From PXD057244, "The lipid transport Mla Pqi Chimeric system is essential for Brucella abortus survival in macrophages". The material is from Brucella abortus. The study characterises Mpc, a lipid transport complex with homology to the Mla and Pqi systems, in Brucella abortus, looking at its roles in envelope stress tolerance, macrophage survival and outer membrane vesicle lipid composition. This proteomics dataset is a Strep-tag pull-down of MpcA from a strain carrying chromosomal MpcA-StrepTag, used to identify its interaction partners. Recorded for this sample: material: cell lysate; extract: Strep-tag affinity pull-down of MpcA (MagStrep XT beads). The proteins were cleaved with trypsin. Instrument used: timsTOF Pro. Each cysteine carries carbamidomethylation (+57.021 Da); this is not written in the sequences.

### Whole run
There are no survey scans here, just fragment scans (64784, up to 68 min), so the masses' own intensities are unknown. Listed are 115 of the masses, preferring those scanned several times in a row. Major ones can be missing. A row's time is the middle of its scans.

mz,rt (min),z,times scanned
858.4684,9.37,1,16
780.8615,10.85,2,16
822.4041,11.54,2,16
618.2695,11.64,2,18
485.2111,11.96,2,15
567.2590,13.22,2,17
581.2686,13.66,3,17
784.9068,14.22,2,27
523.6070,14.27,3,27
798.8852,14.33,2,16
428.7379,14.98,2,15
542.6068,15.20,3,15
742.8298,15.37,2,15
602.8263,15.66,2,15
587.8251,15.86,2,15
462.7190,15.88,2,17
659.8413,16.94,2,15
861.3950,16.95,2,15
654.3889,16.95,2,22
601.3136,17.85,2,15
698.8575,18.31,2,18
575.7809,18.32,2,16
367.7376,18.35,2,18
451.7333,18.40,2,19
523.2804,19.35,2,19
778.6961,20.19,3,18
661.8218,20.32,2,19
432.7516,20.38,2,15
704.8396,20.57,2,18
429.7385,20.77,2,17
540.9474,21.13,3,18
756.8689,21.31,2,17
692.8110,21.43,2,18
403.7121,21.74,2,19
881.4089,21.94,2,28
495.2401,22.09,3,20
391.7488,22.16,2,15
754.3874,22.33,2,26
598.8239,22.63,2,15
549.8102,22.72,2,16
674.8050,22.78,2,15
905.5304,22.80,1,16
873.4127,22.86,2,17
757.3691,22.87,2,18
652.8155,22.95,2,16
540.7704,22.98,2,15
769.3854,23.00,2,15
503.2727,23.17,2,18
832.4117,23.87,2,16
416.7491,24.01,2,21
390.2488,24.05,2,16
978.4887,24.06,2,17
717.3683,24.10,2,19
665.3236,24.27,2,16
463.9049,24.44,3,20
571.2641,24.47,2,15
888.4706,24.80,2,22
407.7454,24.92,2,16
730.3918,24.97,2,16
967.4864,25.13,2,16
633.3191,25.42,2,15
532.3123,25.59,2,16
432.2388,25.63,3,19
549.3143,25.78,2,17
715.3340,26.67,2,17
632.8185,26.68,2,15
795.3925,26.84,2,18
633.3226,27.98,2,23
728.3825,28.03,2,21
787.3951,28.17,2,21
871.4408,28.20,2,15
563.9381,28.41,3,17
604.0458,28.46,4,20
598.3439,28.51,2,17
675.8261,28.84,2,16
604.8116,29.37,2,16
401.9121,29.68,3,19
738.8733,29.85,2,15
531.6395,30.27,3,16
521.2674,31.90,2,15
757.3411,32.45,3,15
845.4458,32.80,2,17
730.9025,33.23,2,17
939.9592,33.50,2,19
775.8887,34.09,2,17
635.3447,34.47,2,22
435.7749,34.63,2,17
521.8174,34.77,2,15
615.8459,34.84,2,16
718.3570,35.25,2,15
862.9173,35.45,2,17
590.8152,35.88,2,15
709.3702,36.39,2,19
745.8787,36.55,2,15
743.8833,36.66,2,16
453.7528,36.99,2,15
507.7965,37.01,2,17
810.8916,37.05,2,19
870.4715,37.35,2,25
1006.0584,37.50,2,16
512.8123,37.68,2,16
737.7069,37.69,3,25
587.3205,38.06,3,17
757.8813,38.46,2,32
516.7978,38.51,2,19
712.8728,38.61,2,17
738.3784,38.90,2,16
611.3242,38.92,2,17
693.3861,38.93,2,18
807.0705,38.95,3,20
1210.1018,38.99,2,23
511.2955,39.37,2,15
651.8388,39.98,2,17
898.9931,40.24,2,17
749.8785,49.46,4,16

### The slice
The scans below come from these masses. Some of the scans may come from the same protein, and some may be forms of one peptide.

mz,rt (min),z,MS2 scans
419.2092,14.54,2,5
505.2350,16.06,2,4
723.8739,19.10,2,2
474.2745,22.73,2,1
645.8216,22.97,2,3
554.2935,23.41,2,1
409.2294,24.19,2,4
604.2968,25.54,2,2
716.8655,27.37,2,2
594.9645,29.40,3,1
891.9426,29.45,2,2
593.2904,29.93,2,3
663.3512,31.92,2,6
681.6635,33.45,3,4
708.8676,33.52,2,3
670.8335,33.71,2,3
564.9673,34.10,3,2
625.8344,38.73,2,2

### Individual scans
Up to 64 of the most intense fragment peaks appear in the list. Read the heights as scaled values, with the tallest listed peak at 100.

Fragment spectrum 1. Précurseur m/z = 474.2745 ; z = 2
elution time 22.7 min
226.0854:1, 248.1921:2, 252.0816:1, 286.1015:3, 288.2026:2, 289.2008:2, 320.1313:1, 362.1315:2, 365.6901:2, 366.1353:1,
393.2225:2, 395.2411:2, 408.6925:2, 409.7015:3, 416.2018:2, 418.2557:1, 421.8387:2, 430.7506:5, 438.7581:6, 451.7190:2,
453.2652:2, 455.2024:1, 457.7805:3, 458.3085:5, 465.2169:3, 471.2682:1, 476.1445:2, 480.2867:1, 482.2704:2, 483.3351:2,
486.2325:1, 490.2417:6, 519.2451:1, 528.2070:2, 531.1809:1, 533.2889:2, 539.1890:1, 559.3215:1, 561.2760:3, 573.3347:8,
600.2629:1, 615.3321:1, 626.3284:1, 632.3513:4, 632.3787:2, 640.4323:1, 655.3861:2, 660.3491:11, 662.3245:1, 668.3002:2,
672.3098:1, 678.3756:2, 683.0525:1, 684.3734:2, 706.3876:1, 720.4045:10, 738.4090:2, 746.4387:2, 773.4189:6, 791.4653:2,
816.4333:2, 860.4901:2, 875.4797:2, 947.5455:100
Suggested sequence: ARFDAVLR
Chance of being right: 99%
Alternatives: none
Peak assignments: {"947.5455": "p", "660.3491": "b6", "720.4045": "y6", "573.3347": "y5", "438.7581": "y7^2+", "490.2417": "b4", "458.3085": "y4", "632.3513": "a6", "561.2760": "b5", "288.2026": "y2"}

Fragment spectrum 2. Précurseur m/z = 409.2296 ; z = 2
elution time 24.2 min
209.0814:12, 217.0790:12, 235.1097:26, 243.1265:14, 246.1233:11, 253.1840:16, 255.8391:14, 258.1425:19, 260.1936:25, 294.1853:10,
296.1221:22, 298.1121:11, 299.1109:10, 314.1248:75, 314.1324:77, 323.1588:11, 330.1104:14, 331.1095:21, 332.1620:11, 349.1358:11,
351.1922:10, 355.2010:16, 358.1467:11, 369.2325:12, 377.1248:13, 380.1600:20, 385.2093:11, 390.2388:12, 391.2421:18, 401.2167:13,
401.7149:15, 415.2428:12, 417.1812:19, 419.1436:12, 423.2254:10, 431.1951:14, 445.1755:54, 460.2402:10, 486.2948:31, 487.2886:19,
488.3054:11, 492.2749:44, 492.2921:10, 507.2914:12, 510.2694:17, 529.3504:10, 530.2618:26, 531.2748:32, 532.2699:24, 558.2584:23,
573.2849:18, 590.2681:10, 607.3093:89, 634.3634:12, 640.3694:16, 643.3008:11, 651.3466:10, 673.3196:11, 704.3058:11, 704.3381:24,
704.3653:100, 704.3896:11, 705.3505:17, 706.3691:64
Suggested sequence: LPDTMLK
Chance of being right: 98%
Alternatives: none
Peak assignments: {"704.3653": "y6", "607.3093": "y5", "530.2618": "a5", "260.1936": "y2", "558.2584": "b5", "391.2421": "y3", "492.2921": "y4"}

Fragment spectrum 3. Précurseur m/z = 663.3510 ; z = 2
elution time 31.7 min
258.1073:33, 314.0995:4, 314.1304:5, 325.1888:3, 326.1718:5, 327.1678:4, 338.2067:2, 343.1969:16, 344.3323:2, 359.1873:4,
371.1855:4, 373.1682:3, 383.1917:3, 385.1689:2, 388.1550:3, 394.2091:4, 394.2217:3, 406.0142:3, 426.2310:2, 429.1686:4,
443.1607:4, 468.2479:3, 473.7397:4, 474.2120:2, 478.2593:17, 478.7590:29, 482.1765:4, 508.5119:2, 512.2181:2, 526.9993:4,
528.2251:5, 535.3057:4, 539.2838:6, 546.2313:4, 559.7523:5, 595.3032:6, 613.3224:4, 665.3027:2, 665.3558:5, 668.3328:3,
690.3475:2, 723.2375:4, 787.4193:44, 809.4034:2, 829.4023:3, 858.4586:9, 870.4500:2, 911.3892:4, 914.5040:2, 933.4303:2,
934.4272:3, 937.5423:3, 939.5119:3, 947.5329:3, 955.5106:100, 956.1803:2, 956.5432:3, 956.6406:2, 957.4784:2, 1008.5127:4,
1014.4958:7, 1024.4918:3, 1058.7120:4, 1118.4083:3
Suggested sequence: ADAIPAPSEDVLK
Chance of being right: 90%
Alternatives: none
Peak assignments: {"955.5106": "y9", "787.4193": "y7", "258.1073": "b3", "478.2593": "y9^2+", "858.4586": "y8", "539.2838": "b6", "394.2091": "y7^2+", "468.2479": "b5"}

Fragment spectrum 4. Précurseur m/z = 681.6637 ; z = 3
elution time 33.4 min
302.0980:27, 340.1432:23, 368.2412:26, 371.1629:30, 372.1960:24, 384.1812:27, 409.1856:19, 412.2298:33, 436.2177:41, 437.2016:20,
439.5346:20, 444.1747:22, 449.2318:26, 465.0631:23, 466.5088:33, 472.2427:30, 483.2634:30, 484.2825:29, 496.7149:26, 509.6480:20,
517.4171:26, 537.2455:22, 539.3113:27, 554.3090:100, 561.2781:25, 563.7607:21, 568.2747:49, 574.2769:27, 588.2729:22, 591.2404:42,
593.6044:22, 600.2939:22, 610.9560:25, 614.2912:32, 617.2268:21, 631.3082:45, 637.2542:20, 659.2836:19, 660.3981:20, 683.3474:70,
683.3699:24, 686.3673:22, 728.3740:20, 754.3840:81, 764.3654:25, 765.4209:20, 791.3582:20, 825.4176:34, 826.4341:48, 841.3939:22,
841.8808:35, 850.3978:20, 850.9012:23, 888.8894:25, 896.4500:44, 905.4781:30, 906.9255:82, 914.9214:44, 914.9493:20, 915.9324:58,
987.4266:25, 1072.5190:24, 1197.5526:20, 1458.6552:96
Suggested sequence: TIEQLNFADDAAAEAAHQK
Chance of being right: 99%
Alternatives: none
Peak assignments: {"554.3090": "y5", "1458.6552": "y14", "754.3840": "y7", "683.3474": "y6", "914.9214": "y17^2+", "896.4500": "y9", "841.8808": "y16-NH3^2+", "825.4176": "y8", "412.2298": "y3", "472.2427": "b4", "483.2634": "y4", "302.0980": "internal ADD", "850.9012": "y16^2+ isotope", "841.3939": "y16-H2O^2+", "563.7607": "y11^2+", "850.3978": "y16^2+", "1197.5526": "y12", "409.1856": "internal EAAH"}

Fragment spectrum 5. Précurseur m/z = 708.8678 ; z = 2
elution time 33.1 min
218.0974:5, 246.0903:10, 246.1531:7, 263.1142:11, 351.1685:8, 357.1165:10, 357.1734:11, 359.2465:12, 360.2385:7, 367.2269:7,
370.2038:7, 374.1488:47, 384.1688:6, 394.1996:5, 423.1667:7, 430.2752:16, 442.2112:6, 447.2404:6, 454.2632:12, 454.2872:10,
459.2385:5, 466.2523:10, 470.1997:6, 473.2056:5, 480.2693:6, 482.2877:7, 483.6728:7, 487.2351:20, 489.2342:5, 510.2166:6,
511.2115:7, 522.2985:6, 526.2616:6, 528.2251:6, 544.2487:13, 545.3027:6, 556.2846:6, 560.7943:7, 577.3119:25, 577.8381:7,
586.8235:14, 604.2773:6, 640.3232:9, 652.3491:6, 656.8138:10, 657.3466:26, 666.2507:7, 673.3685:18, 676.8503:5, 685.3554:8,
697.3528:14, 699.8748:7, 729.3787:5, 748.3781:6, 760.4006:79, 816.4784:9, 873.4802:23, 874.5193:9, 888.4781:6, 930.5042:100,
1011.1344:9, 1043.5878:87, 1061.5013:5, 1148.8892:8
Suggested sequence: NMQLGLSQDAIAR
Chance of being right: 99%
Alternatives: none
Peak assignments: {"930.5042": "y9", "1043.5878": "y10", "760.4006": "y7", "374.1488": "b3", "657.3466": "b6", "577.3119": "y11-H2O^2+", "873.4802": "y8", "487.2351": "b4", "673.3685": "y6", "430.2752": "y4", "544.2487": "b5", "359.2465": "y3", "357.1165": "b3-NH3", "246.0903": "b2", "640.3232": "b6-NH3", "246.1531": "y2", "699.8748": "p-H2O^2+", "470.1997": "b4-NH3", "545.3027": "y5", "522.2985": "y10^2+", "218.0974": "a2", "459.2385": "a4"}

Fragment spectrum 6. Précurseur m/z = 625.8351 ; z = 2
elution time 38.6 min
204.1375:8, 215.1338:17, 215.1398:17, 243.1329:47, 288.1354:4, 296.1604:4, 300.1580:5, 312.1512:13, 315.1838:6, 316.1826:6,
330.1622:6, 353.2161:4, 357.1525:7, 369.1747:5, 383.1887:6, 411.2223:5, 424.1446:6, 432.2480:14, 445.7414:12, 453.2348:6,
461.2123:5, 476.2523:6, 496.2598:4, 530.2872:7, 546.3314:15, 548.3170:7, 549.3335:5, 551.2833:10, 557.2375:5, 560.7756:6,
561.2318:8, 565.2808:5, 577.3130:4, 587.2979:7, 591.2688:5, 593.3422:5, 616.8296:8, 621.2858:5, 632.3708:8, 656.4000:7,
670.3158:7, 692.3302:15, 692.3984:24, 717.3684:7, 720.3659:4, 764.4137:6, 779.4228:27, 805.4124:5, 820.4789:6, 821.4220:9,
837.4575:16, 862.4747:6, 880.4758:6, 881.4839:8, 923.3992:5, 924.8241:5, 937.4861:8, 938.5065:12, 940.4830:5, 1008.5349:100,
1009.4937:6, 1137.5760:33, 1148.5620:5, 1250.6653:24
Suggested sequence: IEAGTSFLDIGK
Chance of being right: 99%
Alternatives: none
Peak assignments: {"1008.5349": "y10", "243.1329": "b2", "1137.5760": "y11", "779.4228": "y7", "692.3984": "y6", "1250.6653": "p", "215.1398": "a2", "432.2480": "y4", "937.4861": "y9", "616.8296": "p-H2O^2+", "204.1375": "y2", "560.7756": "y11-NH3^2+", "880.4758": "y8", "862.4747": "y8-H2O", "296.1604": "b3-H2O", "496.2598": "y10-NH3^2+"}

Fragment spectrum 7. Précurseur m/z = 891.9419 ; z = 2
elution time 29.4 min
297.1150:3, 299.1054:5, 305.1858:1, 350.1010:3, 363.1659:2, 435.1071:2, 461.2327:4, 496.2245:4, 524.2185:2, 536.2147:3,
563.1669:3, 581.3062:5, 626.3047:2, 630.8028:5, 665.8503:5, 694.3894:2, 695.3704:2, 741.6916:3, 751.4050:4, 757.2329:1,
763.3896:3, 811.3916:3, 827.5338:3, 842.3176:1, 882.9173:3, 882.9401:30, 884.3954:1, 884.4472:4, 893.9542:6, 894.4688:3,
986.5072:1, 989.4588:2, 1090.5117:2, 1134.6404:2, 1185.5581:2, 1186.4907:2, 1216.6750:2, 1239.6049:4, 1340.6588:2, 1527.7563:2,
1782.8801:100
Suggested sequence: EQGKTESDLTLGTFEK
Chance of being right: 90%
Alternatives: none
Peak assignments: {"1782.8801": "p", "882.9401": "p-H2O^2+", "1239.6049": "y11", "297.1150": "b3-H2O", "763.3896": "y14^2+", "1185.5581": "b11-NH3", "694.3894": "y6", "1340.6588": "y12"}

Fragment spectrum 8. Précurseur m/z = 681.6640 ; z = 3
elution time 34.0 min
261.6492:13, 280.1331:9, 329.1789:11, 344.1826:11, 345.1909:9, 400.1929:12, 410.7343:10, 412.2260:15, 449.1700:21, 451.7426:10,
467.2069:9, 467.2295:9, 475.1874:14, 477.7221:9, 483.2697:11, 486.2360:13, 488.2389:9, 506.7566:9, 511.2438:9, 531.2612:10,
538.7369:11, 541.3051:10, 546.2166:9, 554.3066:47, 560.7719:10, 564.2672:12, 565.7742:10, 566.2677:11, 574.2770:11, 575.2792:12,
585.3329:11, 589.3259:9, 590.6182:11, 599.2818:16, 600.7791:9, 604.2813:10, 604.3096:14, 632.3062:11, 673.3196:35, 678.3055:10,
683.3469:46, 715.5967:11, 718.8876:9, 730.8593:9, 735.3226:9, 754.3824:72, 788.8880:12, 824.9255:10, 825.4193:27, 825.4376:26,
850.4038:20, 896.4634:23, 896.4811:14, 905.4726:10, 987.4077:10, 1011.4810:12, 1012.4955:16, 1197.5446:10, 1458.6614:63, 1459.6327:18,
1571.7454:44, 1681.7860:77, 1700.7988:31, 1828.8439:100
Same precursor as scan 4. Recurring here: scan 4's y5, y6, y7, y8, y9, y12, y14 and y16^2+.
Suggested sequence: TIEQLNFADDAAAEAAHQK
Chance of being right: 99%
Alternatives: none
Peak assignments: {"1828.8439": "y17", "1681.7860": "y16-H2O", "754.3824": "y7", "1458.6614": "y14", "554.3066": "y5", "683.3469": "y6", "1571.7454": "y15", "825.4193": "y8", "896.4634": "y9", "449.1700": "internal FADD", "850.4038": "y16^2+", "599.2818": "y12^2+", "412.2260": "y3", "1011.4810": "y10", "585.3329": "b5", "344.1826": "b3", "483.2697": "y4", "1197.5446": "y12"}

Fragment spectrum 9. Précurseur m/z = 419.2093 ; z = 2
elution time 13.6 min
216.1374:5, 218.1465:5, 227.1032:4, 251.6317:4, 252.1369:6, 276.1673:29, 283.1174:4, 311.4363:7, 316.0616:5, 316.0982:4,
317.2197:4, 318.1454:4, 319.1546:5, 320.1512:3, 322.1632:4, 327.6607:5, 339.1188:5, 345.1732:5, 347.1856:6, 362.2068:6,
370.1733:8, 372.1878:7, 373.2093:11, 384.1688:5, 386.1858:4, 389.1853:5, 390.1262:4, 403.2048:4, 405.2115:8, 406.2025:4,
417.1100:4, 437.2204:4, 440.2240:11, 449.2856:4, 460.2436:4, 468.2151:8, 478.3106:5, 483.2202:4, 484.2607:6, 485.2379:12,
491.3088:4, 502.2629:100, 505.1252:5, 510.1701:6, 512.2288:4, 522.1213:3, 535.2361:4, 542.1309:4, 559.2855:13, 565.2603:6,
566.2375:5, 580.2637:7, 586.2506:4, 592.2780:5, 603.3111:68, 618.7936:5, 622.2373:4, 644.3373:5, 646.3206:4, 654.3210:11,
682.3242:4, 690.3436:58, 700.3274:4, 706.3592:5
Suggested sequence: FSTPETR
Chance of being right: 99%
Alternatives: none
Peak assignments: {"502.2629": "y4", "603.3111": "y5", "690.3436": "y6", "276.1673": "y2", "485.2379": "y4-NH3", "405.2115": "y3", "227.1032": "internal PE", "318.1454": "b3-H2O"}

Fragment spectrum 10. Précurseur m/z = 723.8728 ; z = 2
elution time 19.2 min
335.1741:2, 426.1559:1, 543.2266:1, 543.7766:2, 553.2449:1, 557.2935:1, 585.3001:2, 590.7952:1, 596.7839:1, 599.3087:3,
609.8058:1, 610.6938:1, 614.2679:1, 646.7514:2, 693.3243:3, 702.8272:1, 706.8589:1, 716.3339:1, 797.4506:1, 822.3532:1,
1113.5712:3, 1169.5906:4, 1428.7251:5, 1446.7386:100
Suggested sequence: RQQIVEAATDGMK
Chance of being right: 90%
Alternatives: none
Peak assignments: {"1446.7386": "p", "1169.5906": "b11", "693.3243": "y7", "335.1741": "y3", "585.3001": "b11^2+"}

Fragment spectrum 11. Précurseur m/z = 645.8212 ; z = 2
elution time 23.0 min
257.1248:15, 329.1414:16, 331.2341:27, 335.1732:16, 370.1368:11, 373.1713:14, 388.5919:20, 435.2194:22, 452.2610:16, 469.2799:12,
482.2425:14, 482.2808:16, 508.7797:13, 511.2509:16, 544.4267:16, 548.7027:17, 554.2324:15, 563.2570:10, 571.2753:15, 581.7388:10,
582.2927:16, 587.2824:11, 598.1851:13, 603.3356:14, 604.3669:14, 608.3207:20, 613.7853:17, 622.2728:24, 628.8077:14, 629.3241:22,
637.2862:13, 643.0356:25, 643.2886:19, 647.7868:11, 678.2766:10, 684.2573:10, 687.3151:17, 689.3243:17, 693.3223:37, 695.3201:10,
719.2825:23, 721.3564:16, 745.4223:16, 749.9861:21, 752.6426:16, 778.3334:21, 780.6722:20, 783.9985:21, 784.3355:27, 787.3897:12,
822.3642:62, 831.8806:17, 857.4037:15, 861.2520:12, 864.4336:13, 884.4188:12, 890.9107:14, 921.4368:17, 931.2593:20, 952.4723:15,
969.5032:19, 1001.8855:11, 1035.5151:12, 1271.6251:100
Suggested sequence: QQIVEAATDGMK
Chance of being right: 90%
Alternatives: none
Peak assignments: {"822.3642": "y8", "693.3223": "y7", "921.4368": "y9", "335.1732": "y3", "257.1248": "b2", "469.2799": "b4"}

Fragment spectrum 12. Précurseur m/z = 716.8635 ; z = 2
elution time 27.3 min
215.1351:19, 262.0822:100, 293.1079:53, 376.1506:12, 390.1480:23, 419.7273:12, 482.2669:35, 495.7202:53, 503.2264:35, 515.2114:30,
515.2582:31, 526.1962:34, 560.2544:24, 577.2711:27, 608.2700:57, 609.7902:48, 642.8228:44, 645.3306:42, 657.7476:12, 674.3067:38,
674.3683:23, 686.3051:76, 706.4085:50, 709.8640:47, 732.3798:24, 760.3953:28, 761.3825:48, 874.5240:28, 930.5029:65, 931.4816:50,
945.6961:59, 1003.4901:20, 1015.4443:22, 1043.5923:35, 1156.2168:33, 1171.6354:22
Relative to scan 5, this peptide measures about 15.99 Da heavier. The peaks in common include scan 5's y7, y9 and y10. Moved by the same mass: scan 5's b2 to 262.0822, b3 to 390.1480, b4 to 503.2264.
Suggested sequence: NM[Oxidation]QLGLSQDAIAR
Chance of being right: 90%
Alternatives: none
Peak assignments: {"262.0822": "b2", "930.5029": "y9", "503.2264": "b4", "1043.5923": "y10", "760.3953": "y7", "560.2544": "b5", "390.1480": "b3", "1171.6354": "y11"}

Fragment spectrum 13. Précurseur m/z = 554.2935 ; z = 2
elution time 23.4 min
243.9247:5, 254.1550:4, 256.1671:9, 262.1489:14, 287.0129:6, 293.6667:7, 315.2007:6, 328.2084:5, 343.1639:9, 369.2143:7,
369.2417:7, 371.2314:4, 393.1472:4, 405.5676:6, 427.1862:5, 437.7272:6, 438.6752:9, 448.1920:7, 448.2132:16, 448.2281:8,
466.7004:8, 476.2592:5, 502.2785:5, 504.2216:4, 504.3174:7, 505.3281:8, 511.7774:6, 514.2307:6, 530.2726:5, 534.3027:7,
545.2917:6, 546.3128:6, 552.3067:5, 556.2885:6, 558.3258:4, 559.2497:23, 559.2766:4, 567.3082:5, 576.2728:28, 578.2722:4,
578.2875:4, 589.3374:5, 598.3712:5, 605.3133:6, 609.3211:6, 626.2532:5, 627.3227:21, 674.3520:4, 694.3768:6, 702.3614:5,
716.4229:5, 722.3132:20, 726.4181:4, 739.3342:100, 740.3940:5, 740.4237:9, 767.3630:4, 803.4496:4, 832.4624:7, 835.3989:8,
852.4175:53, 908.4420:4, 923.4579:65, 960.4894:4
Suggested sequence: ALALYQGESR
Chance of being right: 99%
Alternatives: none
Peak assignments: {"739.3342": "y6", "923.4579": "y8", "852.4175": "y7", "576.2728": "y5", "559.2497": "y5-NH3", "722.3132": "y6-NH3", "448.2132": "y4", "262.1489": "y2", "256.1671": "b3", "835.3989": "y7-NH3", "545.2917": "p-H2O^2+"}

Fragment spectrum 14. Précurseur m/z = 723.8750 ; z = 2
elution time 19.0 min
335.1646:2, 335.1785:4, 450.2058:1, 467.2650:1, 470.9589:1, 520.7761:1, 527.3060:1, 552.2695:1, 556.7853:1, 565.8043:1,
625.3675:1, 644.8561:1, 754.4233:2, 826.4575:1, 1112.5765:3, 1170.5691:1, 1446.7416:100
Suggested sequence: RQQIVEAATDGMK
Chance of being right: 90%
Alternatives: none
Peak assignments: {"1446.7416": "p", "335.1785": "y3", "1112.5765": "b10", "754.4233": "b6", "556.7853": "b10^2+", "625.3675": "b5", "450.2058": "y4"}

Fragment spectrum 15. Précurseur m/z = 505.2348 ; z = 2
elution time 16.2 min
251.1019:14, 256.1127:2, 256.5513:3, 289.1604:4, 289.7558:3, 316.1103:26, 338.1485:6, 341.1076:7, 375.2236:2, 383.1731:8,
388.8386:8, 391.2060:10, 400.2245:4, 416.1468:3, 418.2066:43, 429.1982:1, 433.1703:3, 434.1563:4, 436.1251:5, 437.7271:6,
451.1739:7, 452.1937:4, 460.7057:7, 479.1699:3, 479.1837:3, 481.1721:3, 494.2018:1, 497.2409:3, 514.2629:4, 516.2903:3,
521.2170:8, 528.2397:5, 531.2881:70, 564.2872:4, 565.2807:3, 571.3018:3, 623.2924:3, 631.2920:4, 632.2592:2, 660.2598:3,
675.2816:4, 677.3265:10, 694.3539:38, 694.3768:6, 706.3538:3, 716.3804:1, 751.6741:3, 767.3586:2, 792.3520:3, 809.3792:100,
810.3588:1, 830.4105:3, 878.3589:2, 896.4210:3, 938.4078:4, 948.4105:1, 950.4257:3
Suggested sequence: AEDYLENR
Chance of being right: 99%
Alternatives: none
Peak assignments: {"809.3792": "y6", "531.2881": "y4", "418.2066": "y3", "694.3539": "y5", "316.1103": "b3", "677.3265": "y5-NH3", "460.7057": "y7-H2O^2+", "514.2629": "y4-NH3", "938.4078": "y7", "289.1604": "y2", "792.3520": "y6-NH3", "479.1837": "b4"}

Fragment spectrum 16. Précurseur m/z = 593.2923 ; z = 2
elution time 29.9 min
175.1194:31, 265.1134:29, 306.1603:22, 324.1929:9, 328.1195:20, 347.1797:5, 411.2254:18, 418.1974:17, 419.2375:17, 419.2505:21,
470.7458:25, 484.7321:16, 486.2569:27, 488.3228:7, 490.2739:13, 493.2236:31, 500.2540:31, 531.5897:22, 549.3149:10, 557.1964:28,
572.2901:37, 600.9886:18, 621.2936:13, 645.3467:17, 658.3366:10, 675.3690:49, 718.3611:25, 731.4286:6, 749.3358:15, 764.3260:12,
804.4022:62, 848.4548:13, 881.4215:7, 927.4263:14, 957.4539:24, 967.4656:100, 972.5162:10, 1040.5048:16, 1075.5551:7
Suggested sequence: FAYEQQLMR
Chance of being right: 99%
Alternatives: none
Peak assignments: {"967.4656": "y7", "804.4022": "y6", "675.3690": "y5", "175.1194": "y1", "306.1603": "y2", "419.2375": "y3", "749.3358": "b6-H2O", "658.3366": "y5-NH3"}

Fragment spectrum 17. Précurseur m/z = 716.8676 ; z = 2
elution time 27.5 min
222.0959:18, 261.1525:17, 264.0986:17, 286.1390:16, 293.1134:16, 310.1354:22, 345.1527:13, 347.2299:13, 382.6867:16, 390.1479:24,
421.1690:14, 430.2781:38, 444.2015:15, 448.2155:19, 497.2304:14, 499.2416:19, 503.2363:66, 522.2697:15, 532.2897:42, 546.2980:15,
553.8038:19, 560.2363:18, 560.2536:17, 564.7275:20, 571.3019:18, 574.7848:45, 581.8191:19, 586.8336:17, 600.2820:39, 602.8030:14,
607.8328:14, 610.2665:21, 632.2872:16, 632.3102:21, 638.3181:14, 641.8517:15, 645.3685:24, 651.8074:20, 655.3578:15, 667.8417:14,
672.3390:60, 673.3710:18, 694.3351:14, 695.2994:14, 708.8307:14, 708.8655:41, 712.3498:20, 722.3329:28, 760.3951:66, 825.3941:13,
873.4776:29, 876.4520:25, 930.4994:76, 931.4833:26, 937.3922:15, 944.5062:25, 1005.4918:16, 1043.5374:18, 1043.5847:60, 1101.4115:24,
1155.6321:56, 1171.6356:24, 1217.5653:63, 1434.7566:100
The same precursor as scan 12 and at about the same time. Recurring here: scan 12's b3, b4, b5, y7, y9, y10 and y11.
Suggested sequence: NM[Oxidation]QLGLSQDAIAR
Chance of being right: 99%
Alternatives: none
Peak assignments: {"930.4994": "y9", "503.2363": "b4", "760.3951": "y7", "1043.5847": "y10", "430.2781": "y4", "873.4776": "y8", "390.1479": "b3", "1171.6356": "y11", "673.3710": "y6", "560.2536": "b5", "655.3578": "y6-H2O"}

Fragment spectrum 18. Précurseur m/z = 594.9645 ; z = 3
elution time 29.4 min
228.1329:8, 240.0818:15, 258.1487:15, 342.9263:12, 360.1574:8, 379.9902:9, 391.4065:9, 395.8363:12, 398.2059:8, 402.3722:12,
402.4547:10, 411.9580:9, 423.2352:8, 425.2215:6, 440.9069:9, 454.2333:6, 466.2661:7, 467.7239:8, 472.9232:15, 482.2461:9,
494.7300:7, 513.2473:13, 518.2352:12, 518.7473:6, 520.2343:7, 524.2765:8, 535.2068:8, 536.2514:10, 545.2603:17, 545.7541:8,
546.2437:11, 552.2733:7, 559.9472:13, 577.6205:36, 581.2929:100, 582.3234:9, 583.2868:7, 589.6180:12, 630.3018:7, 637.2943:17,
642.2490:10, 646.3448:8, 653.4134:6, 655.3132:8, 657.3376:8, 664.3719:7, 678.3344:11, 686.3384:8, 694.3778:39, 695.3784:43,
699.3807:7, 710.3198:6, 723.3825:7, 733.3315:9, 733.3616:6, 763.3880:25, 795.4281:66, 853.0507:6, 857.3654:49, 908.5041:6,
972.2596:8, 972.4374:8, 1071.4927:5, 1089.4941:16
Suggested sequence: EQGKTESDLTLGTFEK
Chance of being right: 90%
Alternatives: none
Peak assignments: {"581.2929": "y5", "795.4281": "y7", "857.3654": "b8-H2O", "694.3778": "y6", "763.3880": "y14^2+", "545.2603": "b10^2+", "1089.4941": "b10", "258.1487": "y2-H2O", "536.2514": "b10-H2O^2+", "524.2765": "y4", "655.3132": "b6-H2O", "494.7300": "b9^2+", "630.3018": "b12^2+", "425.2215": "b4-H2O", "908.5041": "y8", "1071.4927": "b10-H2O"}

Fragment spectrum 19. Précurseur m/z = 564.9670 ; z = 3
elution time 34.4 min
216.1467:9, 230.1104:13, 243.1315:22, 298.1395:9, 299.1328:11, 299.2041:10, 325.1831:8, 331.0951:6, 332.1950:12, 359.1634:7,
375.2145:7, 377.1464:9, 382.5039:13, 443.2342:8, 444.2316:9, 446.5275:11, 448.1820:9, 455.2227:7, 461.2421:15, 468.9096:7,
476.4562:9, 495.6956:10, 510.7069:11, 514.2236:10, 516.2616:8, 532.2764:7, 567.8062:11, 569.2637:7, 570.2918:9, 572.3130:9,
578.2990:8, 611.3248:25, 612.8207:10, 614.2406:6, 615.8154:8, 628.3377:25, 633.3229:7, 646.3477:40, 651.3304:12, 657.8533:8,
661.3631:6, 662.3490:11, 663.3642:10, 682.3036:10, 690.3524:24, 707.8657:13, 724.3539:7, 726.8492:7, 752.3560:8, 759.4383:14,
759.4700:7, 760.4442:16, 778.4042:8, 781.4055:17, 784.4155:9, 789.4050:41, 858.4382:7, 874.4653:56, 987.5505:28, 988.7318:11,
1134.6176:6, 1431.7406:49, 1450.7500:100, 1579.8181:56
Relative to scan 6, the neutral mass is about 442.22 Da heavier. The peaks in common include scan 6's b2. Moved by the same mass: scan 6's y2 to 646.3477 (y6 here), y4 to 874.4653 (y8 here), y6 to 1134.6176 (y10 here), y10 to 1450.7500 (y14 here), y11 to 1579.8181 (y15 here).
Suggested sequence: IEAGTSFLDIGKEQGK
Chance of being right: 99%
Alternatives: none
Peak assignments: {"1450.7500": "y14", "1579.8181": "y15", "874.4653": "y8", "646.3477": "y6", "987.5505": "y9", "628.3377": "y6-H2O", "611.3248": "y11^2+", "690.3524": "y13^2+", "243.1315": "b2", "781.4055": "y15-H2O^2+", "461.2421": "y4", "759.4383": "y7", "332.1950": "y3", "567.8062": "y10^2+", "572.3130": "y5-NH3", "1134.6176": "y10"}

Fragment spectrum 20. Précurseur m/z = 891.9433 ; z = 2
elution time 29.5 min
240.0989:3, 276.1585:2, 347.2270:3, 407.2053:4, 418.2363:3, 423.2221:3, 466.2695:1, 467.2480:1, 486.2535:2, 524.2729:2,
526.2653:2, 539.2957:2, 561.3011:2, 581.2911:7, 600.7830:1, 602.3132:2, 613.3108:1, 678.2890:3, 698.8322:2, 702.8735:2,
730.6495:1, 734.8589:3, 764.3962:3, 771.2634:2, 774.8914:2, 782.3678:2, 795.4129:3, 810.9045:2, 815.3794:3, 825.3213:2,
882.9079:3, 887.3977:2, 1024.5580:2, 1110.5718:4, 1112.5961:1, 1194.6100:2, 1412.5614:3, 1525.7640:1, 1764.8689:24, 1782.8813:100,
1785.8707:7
The same neutral mass as scan 18, at another charge and at about the same time. The peaks in common include scan 18's y4, y5 and y7.
Suggested sequence: EQGKTESDLTLGTFEK
Chance of being right: 90%
Alternatives: none
Peak assignments: {"1782.8813": "p", "581.2911": "y5", "1110.5718": "y10", "423.2221": "y3", "240.0989": "b2-H2O", "795.4129": "y7", "524.2729": "y4", "276.1585": "y2", "526.2653": "b5-H2O", "1525.7640": "y14"}

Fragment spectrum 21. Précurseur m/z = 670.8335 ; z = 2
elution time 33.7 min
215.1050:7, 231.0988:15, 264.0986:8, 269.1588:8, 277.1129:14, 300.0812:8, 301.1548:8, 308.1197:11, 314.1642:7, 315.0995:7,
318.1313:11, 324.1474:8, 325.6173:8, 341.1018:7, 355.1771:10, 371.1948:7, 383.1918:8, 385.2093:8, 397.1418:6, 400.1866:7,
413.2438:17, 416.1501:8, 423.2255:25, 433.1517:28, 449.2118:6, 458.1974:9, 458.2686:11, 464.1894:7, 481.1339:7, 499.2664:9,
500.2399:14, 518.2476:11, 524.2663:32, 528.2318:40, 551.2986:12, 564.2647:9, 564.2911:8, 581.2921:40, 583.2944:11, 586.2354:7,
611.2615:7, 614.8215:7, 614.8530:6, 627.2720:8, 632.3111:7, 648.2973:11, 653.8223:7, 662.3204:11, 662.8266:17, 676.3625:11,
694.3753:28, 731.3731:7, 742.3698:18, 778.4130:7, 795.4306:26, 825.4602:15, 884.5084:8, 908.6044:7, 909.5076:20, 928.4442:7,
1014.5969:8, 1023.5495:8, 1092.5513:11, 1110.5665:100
Against scan 18, this peptide measures about 442.22 Da lighter. Recurring here: that scan's y4, y5, y6 and y7.
Suggested sequence: TESDLTLGTFEK
Chance of being right: 99%
Alternatives: none
Peak assignments: {"1110.5665": "y10", "581.2921": "y5", "528.2318": "b5-H2O", "524.2663": "y4", "694.3753": "y6", "433.1517": "b4", "795.4306": "y7", "423.2255": "y3", "742.3698": "b7-H2O", "662.8266": "p-NH3^2+ isotope", "231.0988": "b2", "676.3625": "y6-H2O", "318.1313": "b3", "1092.5513": "y10-H2O", "662.3204": "p-NH3^2+", "564.2647": "y5-NH3", "1023.5495": "y9", "778.4130": "y7-NH3"}

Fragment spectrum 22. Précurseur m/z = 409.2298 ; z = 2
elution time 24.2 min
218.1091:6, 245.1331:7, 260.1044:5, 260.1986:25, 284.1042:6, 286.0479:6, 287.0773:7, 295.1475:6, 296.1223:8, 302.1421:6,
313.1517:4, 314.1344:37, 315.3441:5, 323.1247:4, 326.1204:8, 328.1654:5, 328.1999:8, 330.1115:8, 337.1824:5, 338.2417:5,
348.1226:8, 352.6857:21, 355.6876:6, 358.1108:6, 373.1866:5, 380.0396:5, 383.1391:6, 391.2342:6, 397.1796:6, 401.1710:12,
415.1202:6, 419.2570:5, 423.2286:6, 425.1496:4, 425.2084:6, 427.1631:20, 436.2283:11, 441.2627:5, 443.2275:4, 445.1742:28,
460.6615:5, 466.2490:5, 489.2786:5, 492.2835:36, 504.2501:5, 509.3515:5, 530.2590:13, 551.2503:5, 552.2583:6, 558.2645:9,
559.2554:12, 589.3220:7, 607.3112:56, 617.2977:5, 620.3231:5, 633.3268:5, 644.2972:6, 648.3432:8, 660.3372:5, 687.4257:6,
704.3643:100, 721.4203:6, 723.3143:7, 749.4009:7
Same precursor as scan 2 and at about the same time. The peaks in common include that scan's b5, y2, y3, y4, y5 and y6.
Suggested sequence: LPDTMLK
Chance of being right: 99%
Alternatives: none
Peak assignments: {"704.3643": "y6", "607.3112": "y5", "314.1344": "internal PDT", "492.2835": "y4", "445.1742": "internal PDTM", "260.1986": "y2", "352.6857": "y6^2+", "558.2645": "b5", "330.1115": "internal DTM-H2O", "348.1226": "internal DTM", "296.1223": "internal PDT-H2O", "391.2342": "y3"}

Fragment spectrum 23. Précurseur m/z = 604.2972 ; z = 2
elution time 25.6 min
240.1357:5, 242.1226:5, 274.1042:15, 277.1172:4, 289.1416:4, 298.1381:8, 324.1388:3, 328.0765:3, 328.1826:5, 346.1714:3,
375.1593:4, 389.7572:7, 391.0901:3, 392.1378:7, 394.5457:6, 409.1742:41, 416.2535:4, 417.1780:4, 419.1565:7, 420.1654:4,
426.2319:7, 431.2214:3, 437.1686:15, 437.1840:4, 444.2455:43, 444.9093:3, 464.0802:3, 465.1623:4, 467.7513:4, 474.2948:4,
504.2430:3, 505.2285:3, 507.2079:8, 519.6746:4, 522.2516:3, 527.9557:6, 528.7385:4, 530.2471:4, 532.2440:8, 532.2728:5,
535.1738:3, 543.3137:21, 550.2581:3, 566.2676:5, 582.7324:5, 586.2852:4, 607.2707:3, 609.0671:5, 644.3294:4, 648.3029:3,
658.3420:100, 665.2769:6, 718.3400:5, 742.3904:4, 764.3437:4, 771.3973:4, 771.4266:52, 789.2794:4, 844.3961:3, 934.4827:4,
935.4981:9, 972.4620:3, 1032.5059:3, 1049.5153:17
Suggested sequence: SADYIDVPAEK
Chance of being right: 99%
Alternatives: none
Peak assignments: {"658.3420": "y6", "771.4266": "y7", "444.2455": "y4", "409.1742": "a4", "543.3137": "y5", "1049.5153": "y9", "274.1042": "b3", "437.1686": "b4", "298.1381": "internal PAE", "532.2440": "b5-H2O", "507.2079": "internal DYID", "426.2319": "y4-H2O", "419.1565": "b4-H2O", "665.2769": "b6", "934.4827": "y8", "467.7513": "y8^2+", "764.3437": "b7", "550.2581": "b5"}

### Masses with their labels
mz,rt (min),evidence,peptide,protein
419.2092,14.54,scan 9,FSTPETR,Parvulin-like PPIase (Q57D00)
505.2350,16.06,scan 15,AEDYLENR,Parvulin-like PPIase (Q57D00)
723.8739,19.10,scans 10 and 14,RQQIVEAATDGMK,Parvulin-like PPIase (Q57D00)
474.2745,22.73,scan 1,ARFDAVLR,Parvulin-like PPIase (Q57D00)
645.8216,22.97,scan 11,QQIVEAATDGMK,Parvulin-like PPIase (Q57D00)
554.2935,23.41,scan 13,ALALYQGESR,Parvulin-like PPIase (Q57D00)
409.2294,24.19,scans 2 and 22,LPDTMLK,Parvulin-like PPIase (Q57D00)
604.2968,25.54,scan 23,SADYIDVPAEK,Parvulin-like PPIase (Q57D00)
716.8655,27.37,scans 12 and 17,NM[Oxidation]QLGLSQDAIAR,Parvulin-like PPIase (Q57D00)
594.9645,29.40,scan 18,EQGKTESDLTLGTFEK,Parvulin-like PPIase (Q57D00)
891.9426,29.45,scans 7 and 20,EQGKTESDLTLGTFEK,Parvulin-like PPIase (Q57D00)
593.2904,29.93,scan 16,FAYEQQLMR,Parvulin-like PPIase (Q57D00)
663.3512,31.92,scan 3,ADAIPAPSEDVLK,Parvulin-like PPIase (Q57D00)
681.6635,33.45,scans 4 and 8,TIEQLNFADDAAAEAAHQK,Parvulin-like PPIase (Q57D00)
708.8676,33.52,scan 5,NMQLGLSQDAIAR,Parvulin-like PPIase (Q57D00)
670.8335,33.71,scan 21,TESDLTLGTFEK,Parvulin-like PPIase (Q57D00)
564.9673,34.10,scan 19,IEAGTSFLDIGKEQGK,Parvulin-like PPIase (Q57D00)
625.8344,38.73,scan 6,IEAGTSFLDIGK,Parvulin-like PPIase (Q57D00)

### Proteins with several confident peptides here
- Scans 1, 2, 3, 4, 5, 6, 7, 8, 9, 10, 11, 12, 13, 14, 15, 16, 17, 18, 19, 20, 21, 22 and 23: 16 peptides of Parvulin-like PPIase (BruAb1_1145, Q57D00). These scans cover residues 58-66, 105-117, 135-142, 148-155, 161-214 and 264-317 of its 628 residues.